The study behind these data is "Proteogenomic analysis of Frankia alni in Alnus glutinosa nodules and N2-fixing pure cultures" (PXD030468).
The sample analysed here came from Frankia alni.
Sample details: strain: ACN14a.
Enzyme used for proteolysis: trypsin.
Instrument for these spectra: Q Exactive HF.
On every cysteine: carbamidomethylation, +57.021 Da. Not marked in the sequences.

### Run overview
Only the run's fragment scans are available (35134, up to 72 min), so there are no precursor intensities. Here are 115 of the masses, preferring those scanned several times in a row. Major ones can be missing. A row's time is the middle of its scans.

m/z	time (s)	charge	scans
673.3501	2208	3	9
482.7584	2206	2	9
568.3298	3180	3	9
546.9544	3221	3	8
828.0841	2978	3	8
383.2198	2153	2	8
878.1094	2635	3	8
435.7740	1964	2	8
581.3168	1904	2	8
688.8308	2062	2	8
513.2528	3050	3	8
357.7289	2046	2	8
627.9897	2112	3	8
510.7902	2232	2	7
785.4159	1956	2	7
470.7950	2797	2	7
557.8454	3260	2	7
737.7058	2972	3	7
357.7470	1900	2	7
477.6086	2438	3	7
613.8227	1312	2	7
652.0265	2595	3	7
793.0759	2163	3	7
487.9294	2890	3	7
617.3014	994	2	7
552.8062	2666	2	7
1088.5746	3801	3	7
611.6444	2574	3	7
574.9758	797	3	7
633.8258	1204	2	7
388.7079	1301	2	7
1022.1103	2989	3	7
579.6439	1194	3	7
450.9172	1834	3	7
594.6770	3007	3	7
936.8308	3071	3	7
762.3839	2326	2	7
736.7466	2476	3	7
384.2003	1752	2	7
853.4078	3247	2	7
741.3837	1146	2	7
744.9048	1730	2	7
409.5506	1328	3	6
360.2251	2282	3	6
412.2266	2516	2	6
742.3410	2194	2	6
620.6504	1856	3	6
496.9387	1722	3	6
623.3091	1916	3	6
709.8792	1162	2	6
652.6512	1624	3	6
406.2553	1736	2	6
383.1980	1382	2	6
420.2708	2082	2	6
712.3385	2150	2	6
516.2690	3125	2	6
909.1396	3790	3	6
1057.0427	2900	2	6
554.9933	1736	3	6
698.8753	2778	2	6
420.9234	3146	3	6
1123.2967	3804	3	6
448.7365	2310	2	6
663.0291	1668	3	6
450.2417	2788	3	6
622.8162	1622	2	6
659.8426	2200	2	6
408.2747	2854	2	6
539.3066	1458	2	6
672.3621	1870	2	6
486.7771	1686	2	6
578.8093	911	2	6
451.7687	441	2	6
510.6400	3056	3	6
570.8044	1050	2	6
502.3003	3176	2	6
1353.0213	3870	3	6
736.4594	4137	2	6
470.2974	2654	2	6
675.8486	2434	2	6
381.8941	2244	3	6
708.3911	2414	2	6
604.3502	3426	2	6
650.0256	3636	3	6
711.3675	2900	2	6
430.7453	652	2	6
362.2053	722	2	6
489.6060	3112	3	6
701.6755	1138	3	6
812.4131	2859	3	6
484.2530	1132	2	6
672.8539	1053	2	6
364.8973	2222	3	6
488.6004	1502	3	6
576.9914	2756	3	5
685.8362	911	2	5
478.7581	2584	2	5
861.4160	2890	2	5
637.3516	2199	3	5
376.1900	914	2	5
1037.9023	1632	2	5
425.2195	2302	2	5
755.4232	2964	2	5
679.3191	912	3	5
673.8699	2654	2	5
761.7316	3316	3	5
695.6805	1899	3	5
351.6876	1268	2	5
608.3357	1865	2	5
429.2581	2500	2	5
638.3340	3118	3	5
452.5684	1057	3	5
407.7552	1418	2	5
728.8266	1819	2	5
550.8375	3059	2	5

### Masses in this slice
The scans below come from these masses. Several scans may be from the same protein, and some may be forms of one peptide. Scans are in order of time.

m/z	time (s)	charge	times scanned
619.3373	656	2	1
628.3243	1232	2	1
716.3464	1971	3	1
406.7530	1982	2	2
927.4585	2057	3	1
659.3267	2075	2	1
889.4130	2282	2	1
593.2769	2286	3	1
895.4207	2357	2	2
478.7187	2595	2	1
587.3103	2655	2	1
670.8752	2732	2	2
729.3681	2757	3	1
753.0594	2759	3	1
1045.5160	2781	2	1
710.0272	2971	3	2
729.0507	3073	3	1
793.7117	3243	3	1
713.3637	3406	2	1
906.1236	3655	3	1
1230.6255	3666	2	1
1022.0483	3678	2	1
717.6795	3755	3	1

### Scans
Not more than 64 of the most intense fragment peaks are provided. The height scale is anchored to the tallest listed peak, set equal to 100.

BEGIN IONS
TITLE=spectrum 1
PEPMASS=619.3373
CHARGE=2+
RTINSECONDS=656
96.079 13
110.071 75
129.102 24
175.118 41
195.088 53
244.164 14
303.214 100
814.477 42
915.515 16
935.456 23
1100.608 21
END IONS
Matches:
1. HGQTPLSVDKR (0.99)
Matched peaks: y1 = 175.12, y2 = 303.21, y7 = 814.48, y8 = 915.52, y10 = 1100.61, b2 = 195.09, b9 = 935.46, immonium H = 110.07

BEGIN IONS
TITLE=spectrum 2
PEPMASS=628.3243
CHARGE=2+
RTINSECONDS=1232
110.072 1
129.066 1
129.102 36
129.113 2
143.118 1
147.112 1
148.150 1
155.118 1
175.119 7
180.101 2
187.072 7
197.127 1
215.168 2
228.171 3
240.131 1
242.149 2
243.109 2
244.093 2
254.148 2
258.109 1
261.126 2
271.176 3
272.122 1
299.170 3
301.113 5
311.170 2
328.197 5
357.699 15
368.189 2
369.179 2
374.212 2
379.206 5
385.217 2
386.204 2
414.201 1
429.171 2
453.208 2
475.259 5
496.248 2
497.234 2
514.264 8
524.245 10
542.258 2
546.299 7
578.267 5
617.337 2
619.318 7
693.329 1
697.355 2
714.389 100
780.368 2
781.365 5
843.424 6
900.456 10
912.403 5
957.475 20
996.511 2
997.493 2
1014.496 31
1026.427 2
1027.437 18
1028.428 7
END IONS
Matches:
1. AGLGGGEPAATGAAR (0.99)
Matched peaks: y1 = 175.12, y4 = 374.21, y5 = 475.26, y6 = 546.30, y7 = 617.34, y8 = 714.39, y8++ = 357.70, y9 = 843.42, y10 = 900.46, y11 = 957.48, y12 = 1014.50, b2 = 129.07, b3 = 242.15, b4 = 299.17, b7 = 542.26, y8-NH3 = 697.36, b7-H2O = 524.25, a4 = 271.18, a7 = 514.26, parent-H2O++ = 619.32, internal-GE = 187.07, internal-GGE = 244.09, internal-GGGE = 301.11, internal-EPAA = 369.18, immonium R = 129.11

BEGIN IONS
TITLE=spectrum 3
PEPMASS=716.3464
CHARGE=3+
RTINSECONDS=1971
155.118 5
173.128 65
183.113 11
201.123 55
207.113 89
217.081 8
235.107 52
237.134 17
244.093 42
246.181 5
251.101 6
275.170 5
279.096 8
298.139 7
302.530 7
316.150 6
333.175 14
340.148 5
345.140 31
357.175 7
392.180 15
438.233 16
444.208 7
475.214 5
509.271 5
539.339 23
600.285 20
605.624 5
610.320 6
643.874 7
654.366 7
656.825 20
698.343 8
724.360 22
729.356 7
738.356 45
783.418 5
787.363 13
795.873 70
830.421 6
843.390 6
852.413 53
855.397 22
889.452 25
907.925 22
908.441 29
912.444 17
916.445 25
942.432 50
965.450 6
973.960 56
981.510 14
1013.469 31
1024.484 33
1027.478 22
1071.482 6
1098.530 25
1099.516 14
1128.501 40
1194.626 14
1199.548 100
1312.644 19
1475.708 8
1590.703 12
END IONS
Matches:
1. VTDQIDYLTADEEDRHVK (0.99)
Matched peaks: y2 = 246.18, y4 = 539.34, y5 = 654.37, y6 = 783.42, y7 = 912.44, y8 = 1027.48, y10 = 1199.55, y10++ = 600.29, y11 = 1312.64, y11++ = 656.83, y12 = 1475.71, y12++ = 738.36, y13++ = 795.87, y14++ = 852.41, y15++ = 916.45, y16++ = 973.96, y17++ = 1024.48, b2 = 201.12, b3 = 316.15, b4 = 444.21, y12-H2O++ = 729.36, y13-NH3++ = 787.36, y15-NH3++ = 907.93, y16-NH3++ = 965.45, b2-H2O = 183.11, b3-H2O = 298.14, b16-H2O++ = 942.43, a2 = 173.13, internal-TD = 217.08, internal-HV = 237.13, internal-DQ = 244.09, internal-DY-CO = 251.10, internal-DY = 279.10, internal-TDQ = 345.14, internal-DQI = 357.18, internal-IDY = 392.18

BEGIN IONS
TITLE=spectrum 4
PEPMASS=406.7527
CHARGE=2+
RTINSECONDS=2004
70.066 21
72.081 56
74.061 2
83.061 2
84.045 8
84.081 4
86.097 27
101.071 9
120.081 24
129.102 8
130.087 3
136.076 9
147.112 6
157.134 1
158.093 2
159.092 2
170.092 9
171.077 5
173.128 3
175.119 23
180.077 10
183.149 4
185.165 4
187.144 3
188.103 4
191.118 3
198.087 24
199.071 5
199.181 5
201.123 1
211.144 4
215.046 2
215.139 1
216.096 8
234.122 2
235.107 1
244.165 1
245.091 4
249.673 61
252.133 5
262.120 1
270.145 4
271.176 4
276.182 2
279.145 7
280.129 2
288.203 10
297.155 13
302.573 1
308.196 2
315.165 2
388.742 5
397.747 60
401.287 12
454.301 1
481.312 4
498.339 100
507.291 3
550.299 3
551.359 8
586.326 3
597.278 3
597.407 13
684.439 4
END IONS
Matches:
1. QSVPLLR (0.99)
Matched peaks: y1 = 175.12, y2 = 288.20, y3 = 401.29, y4 = 498.34, y4++ = 249.67, y5 = 597.41, y6 = 684.44, b2 = 216.10, b3 = 315.17, y1-NH3 = 158.09, y2-NH3 = 271.18, y4-NH3 = 481.31, b2-H2O = 198.09, b2-NH3 = 199.07, b3-H2O = 297.16, b5-H2O = 507.29, a1 = 101.07, a2 = 188.10, parent-H2O++ = 397.75, internal-PL-CO = 183.15, internal-PL = 211.14, immonium P = 70.07, immonium V = 72.08, immonium Q-NH3 = 84.05, immonium L/I = 86.10

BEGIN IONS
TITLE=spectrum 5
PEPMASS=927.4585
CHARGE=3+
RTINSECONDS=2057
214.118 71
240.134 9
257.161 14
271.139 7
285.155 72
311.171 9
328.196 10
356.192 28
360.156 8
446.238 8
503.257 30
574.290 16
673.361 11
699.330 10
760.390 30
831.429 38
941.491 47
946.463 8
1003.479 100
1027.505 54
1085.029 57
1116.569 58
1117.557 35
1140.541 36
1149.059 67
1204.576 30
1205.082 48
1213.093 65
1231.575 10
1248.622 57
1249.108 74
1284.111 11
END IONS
Matches:
1. AAAAAQQDGDSRPTGPAVLGDASVAGPSSR (0.99)
Matched peaks: y4 = 446.24, y5 = 503.26, y6 = 574.29, y7 = 673.36, y8 = 760.39, y9 = 831.43, y10 = 946.46, y11 = 1003.48, y12 = 1116.57, y20++ = 941.49, y22++ = 1027.51, y23++ = 1085.03, y24++ = 1149.06, y25++ = 1213.09, y26++ = 1248.62, y27++ = 1284.11, b3 = 214.12, b4 = 285.16, b5 = 356.19, b15++ = 699.33, y24-NH3++ = 1140.54, y25-NH3++ = 1204.58, a4 = 257.16, a5 = 328.20, internal-AAQ = 271.14, y25-NH3++ 13C = 1205.08

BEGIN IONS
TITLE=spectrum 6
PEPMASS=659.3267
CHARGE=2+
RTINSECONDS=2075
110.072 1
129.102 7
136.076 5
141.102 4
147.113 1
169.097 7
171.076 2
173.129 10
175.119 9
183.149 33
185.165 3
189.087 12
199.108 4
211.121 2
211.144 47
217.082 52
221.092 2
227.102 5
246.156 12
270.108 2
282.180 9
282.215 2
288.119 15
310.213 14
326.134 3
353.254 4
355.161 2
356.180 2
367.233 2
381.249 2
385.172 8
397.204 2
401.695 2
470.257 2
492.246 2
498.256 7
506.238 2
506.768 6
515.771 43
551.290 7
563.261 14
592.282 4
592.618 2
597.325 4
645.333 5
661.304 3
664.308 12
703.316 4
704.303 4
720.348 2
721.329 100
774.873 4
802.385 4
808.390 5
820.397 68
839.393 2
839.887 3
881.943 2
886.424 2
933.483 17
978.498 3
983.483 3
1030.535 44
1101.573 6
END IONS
Matches:
1. SEAPLVGTGMEAR (0.99)
Matched peaks: y1 = 175.12, y2 = 246.16, y4 = 506.24, y5 = 563.26, y6 = 664.31, y7 = 721.33, y8 = 820.40, y9 = 933.48, y10 = 1030.54, y10++ = 515.77, y11 = 1101.57, y11++ = 551.29, b2 = 217.08, b3 = 288.12, b4 = 385.17, b5 = 498.26, b6 = 597.33, y7-H2O = 703.32, y7-NH3 = 704.30, y8-H2O = 802.39, y8-H2O++ = 401.70, y10-H2O++ = 506.77, b3-H2O = 270.11, a2 = 189.09, a5 = 470.26, internal-AP-CO = 141.10, internal-AP = 169.10, internal-PL-CO = 183.15, internal-PL = 211.14, internal-APL = 282.18, internal-PLV = 310.21, internal-PLVG = 367.23, internal-APLV = 381.25

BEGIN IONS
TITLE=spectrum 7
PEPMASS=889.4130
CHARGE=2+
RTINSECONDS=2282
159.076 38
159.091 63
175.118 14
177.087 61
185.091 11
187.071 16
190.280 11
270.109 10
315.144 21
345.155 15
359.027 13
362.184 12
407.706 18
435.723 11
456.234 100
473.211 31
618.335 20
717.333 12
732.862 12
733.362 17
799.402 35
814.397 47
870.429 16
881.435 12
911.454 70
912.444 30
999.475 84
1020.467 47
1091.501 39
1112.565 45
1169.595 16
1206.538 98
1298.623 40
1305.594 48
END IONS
Matches:
1. TGWQVDAGTEDWKER (0.99)
Matched peaks: y1 = 175.12, y4 = 618.34, y5 = 733.36, y8 = 1020.47, y9 = 1091.50, y10 = 1206.54, y11 = 1305.59, y12++ = 717.33, b2 = 159.08, b3 = 345.16, b4 = 473.21, immonium W = 159.09
Probable co-eluting peptide: RTVAQQDAELGETTEATEEAGAASASA [z=3] - y2 = 177.09, b7 = 799.40, b9 = 999.48, b10 = 1112.57, b12 = 1298.62

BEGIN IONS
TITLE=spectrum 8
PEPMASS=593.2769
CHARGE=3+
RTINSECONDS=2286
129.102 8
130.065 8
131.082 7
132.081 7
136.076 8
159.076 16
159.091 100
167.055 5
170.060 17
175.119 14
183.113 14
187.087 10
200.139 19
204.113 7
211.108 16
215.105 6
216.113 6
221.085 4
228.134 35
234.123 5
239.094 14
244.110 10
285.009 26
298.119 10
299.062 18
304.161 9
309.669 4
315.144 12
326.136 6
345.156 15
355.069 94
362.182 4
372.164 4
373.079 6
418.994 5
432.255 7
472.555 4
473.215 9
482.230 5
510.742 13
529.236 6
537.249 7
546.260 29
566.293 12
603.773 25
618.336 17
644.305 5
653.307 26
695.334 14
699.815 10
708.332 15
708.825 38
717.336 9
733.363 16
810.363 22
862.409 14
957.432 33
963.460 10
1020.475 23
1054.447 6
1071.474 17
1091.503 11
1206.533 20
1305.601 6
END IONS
Same neutral mass as scan 7, at another charge and at about the same time. The peaks in common include scan 7's y1, y4, y5, y8, y9, y10, y11 and y12++.
Matches:
1. TGWQVDAGTEDWKER (0.99)
Matched peaks: y1 = 175.12, y2 = 304.16, y3 = 432.26, y4 = 618.34, y4++ = 309.67, y5 = 733.36, y6 = 862.41, y7 = 963.46, y7++ = 482.23, y8 = 1020.48, y8++ = 510.74, y9 = 1091.50, y9++ = 546.26, y10 = 1206.53, y10++ = 603.77, y11 = 1305.60, y11++ = 653.31, y12++ = 717.34, b2 = 159.08, b3 = 345.16, b4 = 473.22, y9-H2O++ = 537.25, y11-H2O++ = 644.31, y12-H2O++ = 708.33, y12-NH3++ = 708.83, a2 = 131.08, internal-QV-CO = 200.14, internal-VD = 215.11, internal-GW-CO = 216.11, internal-QV = 228.13, internal-GW = 244.11, internal-WQ = 315.14, internal-GWQ = 372.16, internal-WQVD = 529.24, immonium W = 159.09

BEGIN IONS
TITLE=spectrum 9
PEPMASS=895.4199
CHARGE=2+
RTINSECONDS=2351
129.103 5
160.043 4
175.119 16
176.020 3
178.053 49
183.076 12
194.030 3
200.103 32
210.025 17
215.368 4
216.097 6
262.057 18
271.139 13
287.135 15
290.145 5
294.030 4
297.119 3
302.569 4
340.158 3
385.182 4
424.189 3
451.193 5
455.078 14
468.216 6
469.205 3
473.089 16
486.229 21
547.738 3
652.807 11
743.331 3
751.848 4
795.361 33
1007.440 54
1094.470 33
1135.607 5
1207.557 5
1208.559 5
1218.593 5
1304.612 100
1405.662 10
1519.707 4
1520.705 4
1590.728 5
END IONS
Matches:
1. AQANTPLSPDGTFAEDR (0.99)
Matched peaks: y1 = 175.12, y2 = 290.15, y7 = 795.36, y9 = 1007.44, y10 = 1094.47, y10++ = 547.74, y11 = 1207.56, y12 = 1304.61, y12++ = 652.81, y13 = 1405.66, y14 = 1519.71, y15 = 1590.73, b2 = 200.10, b3 = 271.14, b4 = 385.18, b5 = 486.23, b2-NH3 = 183.08, b5-H2O = 468.22, b5-NH3 = 469.21, internal-NT = 216.10, internal-ANT = 287.14, y11 13C = 1208.56, y14 13C = 1520.71

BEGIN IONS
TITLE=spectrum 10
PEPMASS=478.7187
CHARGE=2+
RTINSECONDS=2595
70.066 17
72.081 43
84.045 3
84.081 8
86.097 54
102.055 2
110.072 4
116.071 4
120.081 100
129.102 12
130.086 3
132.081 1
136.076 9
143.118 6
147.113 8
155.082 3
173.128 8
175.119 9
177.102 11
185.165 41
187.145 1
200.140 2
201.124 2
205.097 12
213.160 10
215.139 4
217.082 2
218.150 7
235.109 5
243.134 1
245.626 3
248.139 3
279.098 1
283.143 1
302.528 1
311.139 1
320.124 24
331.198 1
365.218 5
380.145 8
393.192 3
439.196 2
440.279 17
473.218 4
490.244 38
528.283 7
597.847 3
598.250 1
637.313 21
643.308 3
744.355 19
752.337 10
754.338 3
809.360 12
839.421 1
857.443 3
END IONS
Matches:
1. FGDFPSMR (0.99)
Matched peaks: y1 = 175.12, y3 = 393.19, y4 = 490.24, y4++ = 245.63, y5 = 637.31, y6 = 752.34, y7 = 809.36, b2 = 205.10, b3 = 320.12, y4-NH3 = 473.22, a2 = 177.10, immonium P = 70.07, immonium F = 120.08

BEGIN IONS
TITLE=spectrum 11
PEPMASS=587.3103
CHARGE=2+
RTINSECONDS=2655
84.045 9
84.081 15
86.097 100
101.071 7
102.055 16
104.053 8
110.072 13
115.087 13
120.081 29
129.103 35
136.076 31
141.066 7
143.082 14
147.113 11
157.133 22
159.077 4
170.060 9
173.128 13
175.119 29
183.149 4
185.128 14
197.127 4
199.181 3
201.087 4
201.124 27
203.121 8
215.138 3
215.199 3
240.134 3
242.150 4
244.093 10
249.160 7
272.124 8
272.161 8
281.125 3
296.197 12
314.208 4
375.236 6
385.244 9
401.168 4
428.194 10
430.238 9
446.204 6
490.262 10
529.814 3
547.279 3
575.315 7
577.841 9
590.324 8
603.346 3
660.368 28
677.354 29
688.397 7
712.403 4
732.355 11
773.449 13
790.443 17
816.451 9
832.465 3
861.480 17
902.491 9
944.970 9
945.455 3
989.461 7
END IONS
Matches:
1. AAEELGIDLSR (0.99)
Matched peaks: y1 = 175.12, y3 = 375.24, y4 = 490.26, y5 = 603.35, y6 = 660.37, y7 = 773.45, y8 = 902.49, b2 = 143.08, b3 = 272.12, b4 = 401.17, a2 = 115.09, immonium E-H2O = 84.05, immonium L/I = 86.10, immonium E = 102.06

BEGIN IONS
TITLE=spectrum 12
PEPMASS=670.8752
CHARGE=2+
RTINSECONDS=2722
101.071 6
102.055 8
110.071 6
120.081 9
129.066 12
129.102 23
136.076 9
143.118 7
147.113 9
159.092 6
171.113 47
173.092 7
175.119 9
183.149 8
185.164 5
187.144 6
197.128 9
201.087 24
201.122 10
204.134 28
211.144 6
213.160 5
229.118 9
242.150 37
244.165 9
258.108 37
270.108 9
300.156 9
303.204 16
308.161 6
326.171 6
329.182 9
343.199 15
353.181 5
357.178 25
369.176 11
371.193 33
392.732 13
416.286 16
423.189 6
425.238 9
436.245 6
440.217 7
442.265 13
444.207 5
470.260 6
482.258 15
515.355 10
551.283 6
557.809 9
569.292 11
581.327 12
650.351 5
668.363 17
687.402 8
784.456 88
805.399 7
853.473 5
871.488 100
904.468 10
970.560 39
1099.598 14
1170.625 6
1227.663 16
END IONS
Matches:
1. IGAEVSPGDVLVGK (0.99)
Matched peaks: y1 = 147.11, y2 = 204.13, y3 = 303.20, y4 = 416.29, y5 = 515.36, y7 = 687.40, y8 = 784.46, y8++ = 392.73, y9 = 871.49, y9++ = 436.25, y10 = 970.56, y11 = 1099.60, y12 = 1170.63, y13 = 1227.66, b2 = 171.11, b3 = 242.15, b4 = 371.19, b5 = 470.26, y1-H2O = 129.10, y9-H2O = 853.47, b4-H2O = 353.18, a2 = 143.12, a4 = 343.20, a5 = 442.27, internal-GA-CO = 101.07, internal-GA = 129.07, internal-AE-CO = 173.09, internal-VL-CO = 185.16, internal-AE = 201.09, internal-EV-CO = 201.12, internal-VL = 213.16, internal-EV = 229.12, internal-GAE = 258.11, internal-PGD = 270.11, internal-AEV = 300.16, internal-GAEV = 357.18, internal-PGDV = 369.18, internal-PGDVL = 482.26, internal-PGDVLV = 581.33, immonium E = 102.06

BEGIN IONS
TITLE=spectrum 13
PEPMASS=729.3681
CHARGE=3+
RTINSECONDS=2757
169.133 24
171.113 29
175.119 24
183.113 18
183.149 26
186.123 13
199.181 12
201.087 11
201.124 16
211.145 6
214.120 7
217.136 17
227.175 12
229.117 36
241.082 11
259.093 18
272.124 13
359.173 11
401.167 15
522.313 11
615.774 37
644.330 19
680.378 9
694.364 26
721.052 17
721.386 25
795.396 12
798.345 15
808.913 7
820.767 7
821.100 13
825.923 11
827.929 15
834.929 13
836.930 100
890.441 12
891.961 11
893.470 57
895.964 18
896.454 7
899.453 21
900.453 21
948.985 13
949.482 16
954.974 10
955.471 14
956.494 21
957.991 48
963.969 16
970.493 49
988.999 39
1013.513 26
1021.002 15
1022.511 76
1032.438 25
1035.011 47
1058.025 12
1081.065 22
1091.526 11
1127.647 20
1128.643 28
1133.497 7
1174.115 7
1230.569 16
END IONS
Matches:
1. AAEELGIDLSRREPSSVEEV (0.90)
Matched peaks: y12++ = 694.36, y15++ = 836.93, y16++ = 893.47, y17++ = 957.99, y18++ = 1022.51, y19++ = 1058.03, b3 = 272.12, b4 = 401.17, b18++ = 970.49, b19++ = 1035.01, y2-H2O = 229.12, y15-H2O++ = 827.93, y17-H2O++ = 948.99, y17-NH3++ = 949.48, y18-H2O++ = 1013.51, internal-LG = 171.11, internal-LS-H2O = 183.11, internal-AE = 201.09, internal-LS = 201.12, internal-EE-H2O = 241.08, internal-EE = 259.09

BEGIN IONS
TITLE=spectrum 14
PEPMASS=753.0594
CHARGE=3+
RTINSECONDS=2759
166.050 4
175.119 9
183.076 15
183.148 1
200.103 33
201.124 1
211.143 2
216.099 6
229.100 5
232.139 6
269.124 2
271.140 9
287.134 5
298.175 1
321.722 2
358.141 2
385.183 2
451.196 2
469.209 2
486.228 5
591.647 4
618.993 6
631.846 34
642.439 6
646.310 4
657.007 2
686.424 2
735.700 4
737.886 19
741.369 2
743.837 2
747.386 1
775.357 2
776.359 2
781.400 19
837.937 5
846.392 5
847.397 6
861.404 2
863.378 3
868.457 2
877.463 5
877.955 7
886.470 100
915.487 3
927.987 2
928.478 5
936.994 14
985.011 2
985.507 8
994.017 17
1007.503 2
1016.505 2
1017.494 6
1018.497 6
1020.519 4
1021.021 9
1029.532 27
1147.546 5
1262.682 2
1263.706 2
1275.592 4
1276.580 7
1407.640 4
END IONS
Against scan 9, the neutral mass is about 467.33 Da heavier. Shared peaks include that scan's b2, b3, b4, b5 and y1. Shifted by that mass, divided by the ion's charge: that scan's y7 to 1262.68 (y11 here), y10++ to 781.40 (y14++ here), y12++ to 886.47 (y16++ here).
Matches:
1. AQANTPLSPDGTFAEDRVLVR (0.99)
Matched peaks: y1 = 175.12, y5 = 642.44, y5++ = 321.72, y11 = 1262.68, y11++ = 631.85, y13++ = 737.89, y14++ = 781.40, y15++ = 837.94, y16++ = 886.47, y17++ = 936.99, y18++ = 994.02, y19++ = 1029.53, b2 = 200.10, b3 = 271.14, b4 = 385.18, b5 = 486.23, y16-H2O++ = 877.46, y16-NH3++ = 877.96, y17-H2O++ = 927.99, y17-NH3++ = 928.48, y18-H2O++ = 985.01, y18-NH3++ = 985.51, y19-H2O++ = 1020.52, y19-NH3++ = 1021.02, b2-NH3 = 183.08, b5-NH3 = 469.21, parent-NH3+++ = 747.39, internal-PL-CO = 183.15, internal-LS = 201.12, internal-PL = 211.14, internal-NT = 216.10, internal-ANT-H2O = 269.12, internal-ANT = 287.13, internal-PLS = 298.18

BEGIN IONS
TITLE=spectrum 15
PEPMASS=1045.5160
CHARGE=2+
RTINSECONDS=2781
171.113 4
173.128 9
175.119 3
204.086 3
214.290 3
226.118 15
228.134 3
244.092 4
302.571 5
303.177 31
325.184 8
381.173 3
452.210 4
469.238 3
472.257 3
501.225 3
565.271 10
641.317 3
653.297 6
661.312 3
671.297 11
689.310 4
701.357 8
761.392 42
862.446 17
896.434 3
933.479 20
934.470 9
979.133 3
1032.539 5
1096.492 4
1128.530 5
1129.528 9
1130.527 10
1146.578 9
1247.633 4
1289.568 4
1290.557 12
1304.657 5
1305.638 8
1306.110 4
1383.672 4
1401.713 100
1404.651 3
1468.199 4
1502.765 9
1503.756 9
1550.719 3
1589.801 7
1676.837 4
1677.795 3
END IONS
Matches:
1. GIGADSSTPGTNVATPVFDGAR (0.99)
Matched peaks: y1 = 175.12, y3 = 303.18, y5 = 565.27, y7 = 761.39, y8 = 862.45, y9 = 933.48, y10 = 1032.54, y11 = 1146.58, y12 = 1247.63, y13 = 1304.66, y14 = 1401.71, y14++ = 701.36, y15 = 1502.77, y16 = 1589.80, y17 = 1676.84, y18++ = 896.43, b2 = 171.11, b3 = 228.13, b6 = 501.23, b8 = 689.31, b8-H2O = 671.30, a8 = 661.31, internal-GAD = 244.09, internal-PGTNV = 469.24, y15 13C = 1503.76

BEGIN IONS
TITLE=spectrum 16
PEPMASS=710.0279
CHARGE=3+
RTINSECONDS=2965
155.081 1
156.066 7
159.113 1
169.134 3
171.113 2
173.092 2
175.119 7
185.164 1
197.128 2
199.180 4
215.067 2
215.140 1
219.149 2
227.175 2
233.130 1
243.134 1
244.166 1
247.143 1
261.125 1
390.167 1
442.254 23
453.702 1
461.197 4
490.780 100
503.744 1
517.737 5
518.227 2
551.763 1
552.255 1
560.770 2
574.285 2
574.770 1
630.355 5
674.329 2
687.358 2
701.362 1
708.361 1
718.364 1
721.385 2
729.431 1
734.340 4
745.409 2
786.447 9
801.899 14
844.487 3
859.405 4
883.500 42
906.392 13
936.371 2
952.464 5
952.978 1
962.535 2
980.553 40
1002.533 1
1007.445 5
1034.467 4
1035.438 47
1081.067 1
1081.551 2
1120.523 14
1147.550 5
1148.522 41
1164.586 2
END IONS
Matches:
1. VFSREDGDELPPGVNELVR (0.99)
Matched peaks: y1 = 175.12, y5 = 630.36, y6 = 729.43, y7 = 786.45, y8 = 883.50, y8++ = 442.25, y9 = 980.55, y9++ = 490.78, b2 = 247.14, b6 = 734.34, b8 = 906.39, b8++ = 453.70, b9 = 1035.44, b9++ = 518.23, b10 = 1148.52, b10++ = 574.77, y9-H2O = 962.54, a2 = 219.15, a9 = 1007.45, a10 = 1120.52, internal-PG = 155.08, internal-EL-CO = 215.14, internal-EL = 243.13

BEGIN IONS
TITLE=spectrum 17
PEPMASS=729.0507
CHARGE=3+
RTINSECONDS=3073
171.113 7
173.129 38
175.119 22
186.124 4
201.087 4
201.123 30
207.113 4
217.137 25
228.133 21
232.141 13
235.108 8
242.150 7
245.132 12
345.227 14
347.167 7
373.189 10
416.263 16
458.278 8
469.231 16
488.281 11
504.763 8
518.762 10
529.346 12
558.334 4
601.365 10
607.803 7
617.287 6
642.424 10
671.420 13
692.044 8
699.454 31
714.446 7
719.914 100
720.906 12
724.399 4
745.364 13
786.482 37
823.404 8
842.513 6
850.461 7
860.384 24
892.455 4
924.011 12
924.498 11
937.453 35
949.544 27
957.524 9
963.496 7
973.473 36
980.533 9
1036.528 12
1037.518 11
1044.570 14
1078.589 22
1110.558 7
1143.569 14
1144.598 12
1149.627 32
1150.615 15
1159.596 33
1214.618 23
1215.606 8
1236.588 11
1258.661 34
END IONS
Matches:
1. AASIGHATNNVAEYSGLIAGLR (0.99)
Matched peaks: y1 = 175.12, y3 = 345.23, y4 = 416.26, y5 = 529.35, y6 = 642.42, y7 = 699.45, y8 = 786.48, y9 = 949.54, y10 = 1078.59, y11 = 1149.63, b9 = 823.40, b10 = 937.45, b10++ = 469.23, b11 = 1036.53, b11++ = 518.76, b13 = 1236.59, internal-IAG = 242.15

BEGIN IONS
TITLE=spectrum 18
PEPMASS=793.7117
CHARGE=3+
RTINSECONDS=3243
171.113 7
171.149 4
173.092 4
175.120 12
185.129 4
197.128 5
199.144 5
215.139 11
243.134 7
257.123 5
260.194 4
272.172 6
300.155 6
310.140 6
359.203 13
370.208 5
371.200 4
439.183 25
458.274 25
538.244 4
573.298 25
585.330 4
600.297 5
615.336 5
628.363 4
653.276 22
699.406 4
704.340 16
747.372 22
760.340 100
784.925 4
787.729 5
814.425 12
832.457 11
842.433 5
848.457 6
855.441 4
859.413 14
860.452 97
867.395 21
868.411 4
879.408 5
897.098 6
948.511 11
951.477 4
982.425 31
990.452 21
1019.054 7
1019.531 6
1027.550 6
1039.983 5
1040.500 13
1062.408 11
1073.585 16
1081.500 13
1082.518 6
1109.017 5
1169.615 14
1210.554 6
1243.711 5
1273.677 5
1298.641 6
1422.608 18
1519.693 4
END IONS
Matches:
1. KGGEVEFIPPDEVDYMDVSPR (0.99)
Matched peaks: y1 = 175.12, y2 = 272.17, y3 = 359.20, y4 = 458.27, y5 = 573.30, y6 = 704.34, y7 = 867.40, y8 = 982.43, y9 = 1081.50, y10 = 1210.55, y12 = 1422.61, y13 = 1519.69, y13++ = 760.34, b6 = 600.30, b7 = 747.37, b8 = 860.45, b12 = 1298.64, b8-H2O = 842.43, a8 = 832.46, internal-PPD = 310.14, internal-PPDE = 439.18, internal-PPDEVD = 653.28

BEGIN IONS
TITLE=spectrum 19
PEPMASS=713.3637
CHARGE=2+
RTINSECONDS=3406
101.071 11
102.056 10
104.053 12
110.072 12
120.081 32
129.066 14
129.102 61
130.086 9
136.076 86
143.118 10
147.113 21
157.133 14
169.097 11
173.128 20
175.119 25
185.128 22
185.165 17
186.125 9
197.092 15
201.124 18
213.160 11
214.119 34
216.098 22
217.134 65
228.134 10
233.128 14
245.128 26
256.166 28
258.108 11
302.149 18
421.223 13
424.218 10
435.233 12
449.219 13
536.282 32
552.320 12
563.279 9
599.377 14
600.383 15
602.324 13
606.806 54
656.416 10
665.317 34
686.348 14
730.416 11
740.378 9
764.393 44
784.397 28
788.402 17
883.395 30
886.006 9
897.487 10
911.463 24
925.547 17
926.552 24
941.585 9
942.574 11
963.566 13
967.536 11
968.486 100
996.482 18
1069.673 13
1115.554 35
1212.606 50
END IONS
Matches:
1. VNPFGFVETPYR (0.99)
Matched peaks: y1 = 175.12, y3 = 435.23, y4 = 536.28, y6 = 764.39, y7 = 911.46, y8 = 968.49, y9 = 1115.55, y10 = 1212.61, y10++ = 606.81, b2 = 214.12, b2-NH3 = 197.09, a2 = 186.13, internal-PF-CO = 217.13, internal-PF = 245.13, internal-PFG = 302.15, internal-PFGF = 449.22, immonium E = 102.06, immonium F = 120.08, immonium Y = 136.08

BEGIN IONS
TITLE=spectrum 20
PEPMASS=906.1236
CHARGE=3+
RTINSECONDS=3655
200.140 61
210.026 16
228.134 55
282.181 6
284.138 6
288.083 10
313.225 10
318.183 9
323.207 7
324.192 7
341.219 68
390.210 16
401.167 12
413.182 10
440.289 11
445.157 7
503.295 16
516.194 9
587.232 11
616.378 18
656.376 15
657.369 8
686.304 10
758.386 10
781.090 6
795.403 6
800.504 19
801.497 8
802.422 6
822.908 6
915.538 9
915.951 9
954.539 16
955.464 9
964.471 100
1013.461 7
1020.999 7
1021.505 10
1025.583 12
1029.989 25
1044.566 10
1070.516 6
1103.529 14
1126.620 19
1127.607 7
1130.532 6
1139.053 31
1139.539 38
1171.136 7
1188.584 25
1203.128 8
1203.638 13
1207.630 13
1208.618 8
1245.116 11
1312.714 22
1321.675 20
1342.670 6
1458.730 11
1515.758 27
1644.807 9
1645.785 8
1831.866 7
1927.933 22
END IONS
Matches:
1. NLLVAFMPWEGHNYEDAIILSQR (0.99)
Matched peaks: y3 = 390.21, y4 = 503.30, y5 = 616.38, y7 = 800.50, y8 = 915.54, y9 = 1044.57, y10 = 1207.63, y11 = 1321.68, y12 = 1458.73, y13 = 1515.76, y13++ = 758.39, y14 = 1644.81, y14++ = 822.91, y15++ = 915.95, y16 = 1927.93, y16++ = 964.47, y17++ = 1029.99, y18++ = 1103.53, y19++ = 1139.05, y20++ = 1188.58, y21++ = 1245.12, b2 = 228.13, b3 = 341.22, b4 = 440.29, y16-H2O++ = 955.46, y17-H2O++ = 1021.00, y19-NH3++ = 1130.53, b3-H2O = 323.21, b3-NH3 = 324.19, a2 = 200.14, a3 = 313.23, internal-PW = 284.14, internal-VAF = 318.18, internal-PWE = 413.18, y17-H2O++ 13C = 1021.51

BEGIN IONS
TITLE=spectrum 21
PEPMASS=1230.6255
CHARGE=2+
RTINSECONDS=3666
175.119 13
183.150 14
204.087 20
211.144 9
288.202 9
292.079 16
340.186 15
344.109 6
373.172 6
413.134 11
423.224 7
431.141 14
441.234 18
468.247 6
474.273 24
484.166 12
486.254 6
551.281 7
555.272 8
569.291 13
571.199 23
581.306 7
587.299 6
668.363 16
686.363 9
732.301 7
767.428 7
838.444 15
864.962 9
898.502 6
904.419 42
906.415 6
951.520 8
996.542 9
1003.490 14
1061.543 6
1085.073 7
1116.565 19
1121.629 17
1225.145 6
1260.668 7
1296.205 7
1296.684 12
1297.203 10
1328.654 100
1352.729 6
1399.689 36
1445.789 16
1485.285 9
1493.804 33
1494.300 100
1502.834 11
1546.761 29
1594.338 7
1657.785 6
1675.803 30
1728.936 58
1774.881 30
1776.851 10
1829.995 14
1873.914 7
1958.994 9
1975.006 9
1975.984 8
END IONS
Matches:
1. MCPIETPEGPNIGLIGSLSTFAR (0.90)
Matched peaks: y1 = 175.12, y5 = 581.31, y8 = 838.44, y9 = 951.52, y11 = 1121.63, y14 = 1445.79, y15 = 1502.83, y17 = 1728.94, y17++ = 864.96, y18 = 1830.00, y19 = 1958.99, y21++ = 1085.07, b2 = 292.08, b6 = 732.30, internal-PIE = 340.19, internal-PIET = 441.23

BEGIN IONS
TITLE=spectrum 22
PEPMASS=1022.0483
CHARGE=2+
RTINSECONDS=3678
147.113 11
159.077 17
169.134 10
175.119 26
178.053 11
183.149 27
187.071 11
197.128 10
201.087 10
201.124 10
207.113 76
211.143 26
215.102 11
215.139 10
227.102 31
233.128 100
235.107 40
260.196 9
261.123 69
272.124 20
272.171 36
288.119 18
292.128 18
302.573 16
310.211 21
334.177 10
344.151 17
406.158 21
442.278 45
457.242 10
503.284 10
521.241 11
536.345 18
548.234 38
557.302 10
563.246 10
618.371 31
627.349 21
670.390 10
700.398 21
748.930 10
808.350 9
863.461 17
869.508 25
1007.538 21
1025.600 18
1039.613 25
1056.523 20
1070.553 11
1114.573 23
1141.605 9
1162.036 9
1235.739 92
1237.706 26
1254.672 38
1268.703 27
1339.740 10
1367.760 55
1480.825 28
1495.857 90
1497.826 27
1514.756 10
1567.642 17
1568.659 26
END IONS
Matches:
1. TGEPYPYPVAVGYIYILK (0.99)
Matched peaks: y1 = 147.11, y2 = 260.20, y4 = 536.35, y7 = 869.51, y9 = 1039.61, y11 = 1235.74, y11++ = 618.37, y13 = 1495.86, b2 = 159.08, b3 = 288.12, b5 = 548.23, b7 = 808.35, internal-GYI = 334.18, internal-PYPV = 457.24, internal-PYPY = 521.24, internal-PYPVAV = 627.35

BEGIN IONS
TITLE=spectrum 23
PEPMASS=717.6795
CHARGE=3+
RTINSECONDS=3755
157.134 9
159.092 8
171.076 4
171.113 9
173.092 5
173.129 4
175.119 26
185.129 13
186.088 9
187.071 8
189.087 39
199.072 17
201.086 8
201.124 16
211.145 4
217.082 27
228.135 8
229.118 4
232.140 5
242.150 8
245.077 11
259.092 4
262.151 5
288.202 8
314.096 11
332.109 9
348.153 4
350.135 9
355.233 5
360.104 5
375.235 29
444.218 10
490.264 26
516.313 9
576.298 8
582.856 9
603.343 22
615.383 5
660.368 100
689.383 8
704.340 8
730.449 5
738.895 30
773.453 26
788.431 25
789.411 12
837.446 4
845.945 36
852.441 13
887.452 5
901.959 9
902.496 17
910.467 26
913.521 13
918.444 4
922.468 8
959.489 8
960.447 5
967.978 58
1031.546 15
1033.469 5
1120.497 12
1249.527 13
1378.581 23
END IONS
Relative to scan 11, this peptide measures about 977.41 Da heavier. The peaks in common include that scan's y1, y3, y4, y5, y6, y7 and y8. Moved by the same mass: scan 11's b2 to 1120.50 (b10 here), b3 to 1249.53 (b11 here), b4 to 1378.58 (b12 here).
Matches:
1. DTDEDVFRAAEELGIDLSR (0.99)
Matched peaks: y1 = 175.12, y2 = 262.15, y3 = 375.24, y4 = 490.26, y5 = 603.34, y6 = 660.37, y7 = 773.45, y8 = 902.50, y9 = 1031.55, y13++ = 738.90, y14++ = 788.43, y15++ = 845.95, y16++ = 910.47, y17++ = 967.98, b2 = 217.08, b3 = 332.11, b10 = 1120.50, b11 = 1249.53, b12 = 1378.58, y16-NH3++ = 901.96, b2-H2O = 199.07, b3-H2O = 314.10, a2 = 189.09, internal-LG = 171.11, internal-AE-CO = 173.09, internal-LS-CO = 173.13, internal-AE = 201.09, internal-LS = 201.12, internal-ID = 229.12, internal-DE = 245.08, internal-EE = 259.09, internal-DED = 360.10

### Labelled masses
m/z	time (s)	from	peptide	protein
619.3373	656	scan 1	HGQTPLSVDKR	Bifunctional protein (Ribonuclease H/phosphoglycerate mutase) (Q0RNL6)
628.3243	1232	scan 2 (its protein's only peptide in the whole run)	AGLGGGEPAATGAAR	Negative regulator of sigma-B (Antagonist protein rsbS) (Partial match) (Q0RR84) (rests on one peptide)
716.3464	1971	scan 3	VTDQIDYLTADEEDRHVK	rpoB
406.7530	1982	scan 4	QSVPLLR	rpoB
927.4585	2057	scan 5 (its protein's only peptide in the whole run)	AAAAAQQDGDSRPTGPAVLGDASVAGPSSR	rnc (rests on one peptide)
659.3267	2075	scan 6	SEAPLVGTGMEAR	rpoB
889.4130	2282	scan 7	TGWQVDAGTEDWKER	rpoB
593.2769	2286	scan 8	TGWQVDAGTEDWKER	rpoB
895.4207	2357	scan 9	AQANTPLSPDGTFAEDR	rpoB
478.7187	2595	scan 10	FGDFPSMR	rpoB
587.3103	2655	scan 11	AAEELGIDLSR	rpoB
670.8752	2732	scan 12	IGAEVSPGDVLVGK	rpoB
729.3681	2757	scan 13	AAEELGIDLSRREPSSVEEV	rpoB
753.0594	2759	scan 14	AQANTPLSPDGTFAEDRVLVR	rpoB
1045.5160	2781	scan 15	GIGADSSTPGTNVATPVFDGAR	rpoB
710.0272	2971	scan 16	VFSREDGDELPPGVNELVR	rpoB
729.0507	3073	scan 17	AASIGHATNNVAEYSGLIAGLR	Bifunctional protein (Ribonuclease H/phosphoglycerate mutase) (Q0RNL6)
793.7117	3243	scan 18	KGGEVEFIPPDEVDYMDVSPR	rpoB
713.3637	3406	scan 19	VNPFGFVETPYR	rpoB
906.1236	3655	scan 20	NLLVAFMPWEGHNYEDAIILSQR	rpoB
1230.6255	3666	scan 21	MCPIETPEGPNIGLIGSLSTFAR	rpoB
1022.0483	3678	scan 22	TGEPYPYPVAVGYIYILK	rpoB
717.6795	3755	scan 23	DTDEDVFRAAEELGIDLSR	rpoB

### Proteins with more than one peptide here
- Scans 1 and 17: 2 peptides of Bifunctional protein (Ribonuclease H/phosphoglycerate mutase) (FRAAL2221, Q0RNL6). These scans cover residues 57-78 and 199-209 of its 394 residues.
- Scans 3, 4, 6, 7, 8, 9, 10, 11, 12, 13, 14, 15, 16, 18, 19, 20, 21, 22 and 23: 18 peptides of DNA-directed RNA polymerase subunit beta (rpoB, Q0RRT0). These scans cover residues 228-235, 449-483, 490-528, 530-550, 580-599, 684-706, 758-771, 818-836, 908-922, 925-946, 980-997 and 1114-1141 of its 1141 residues.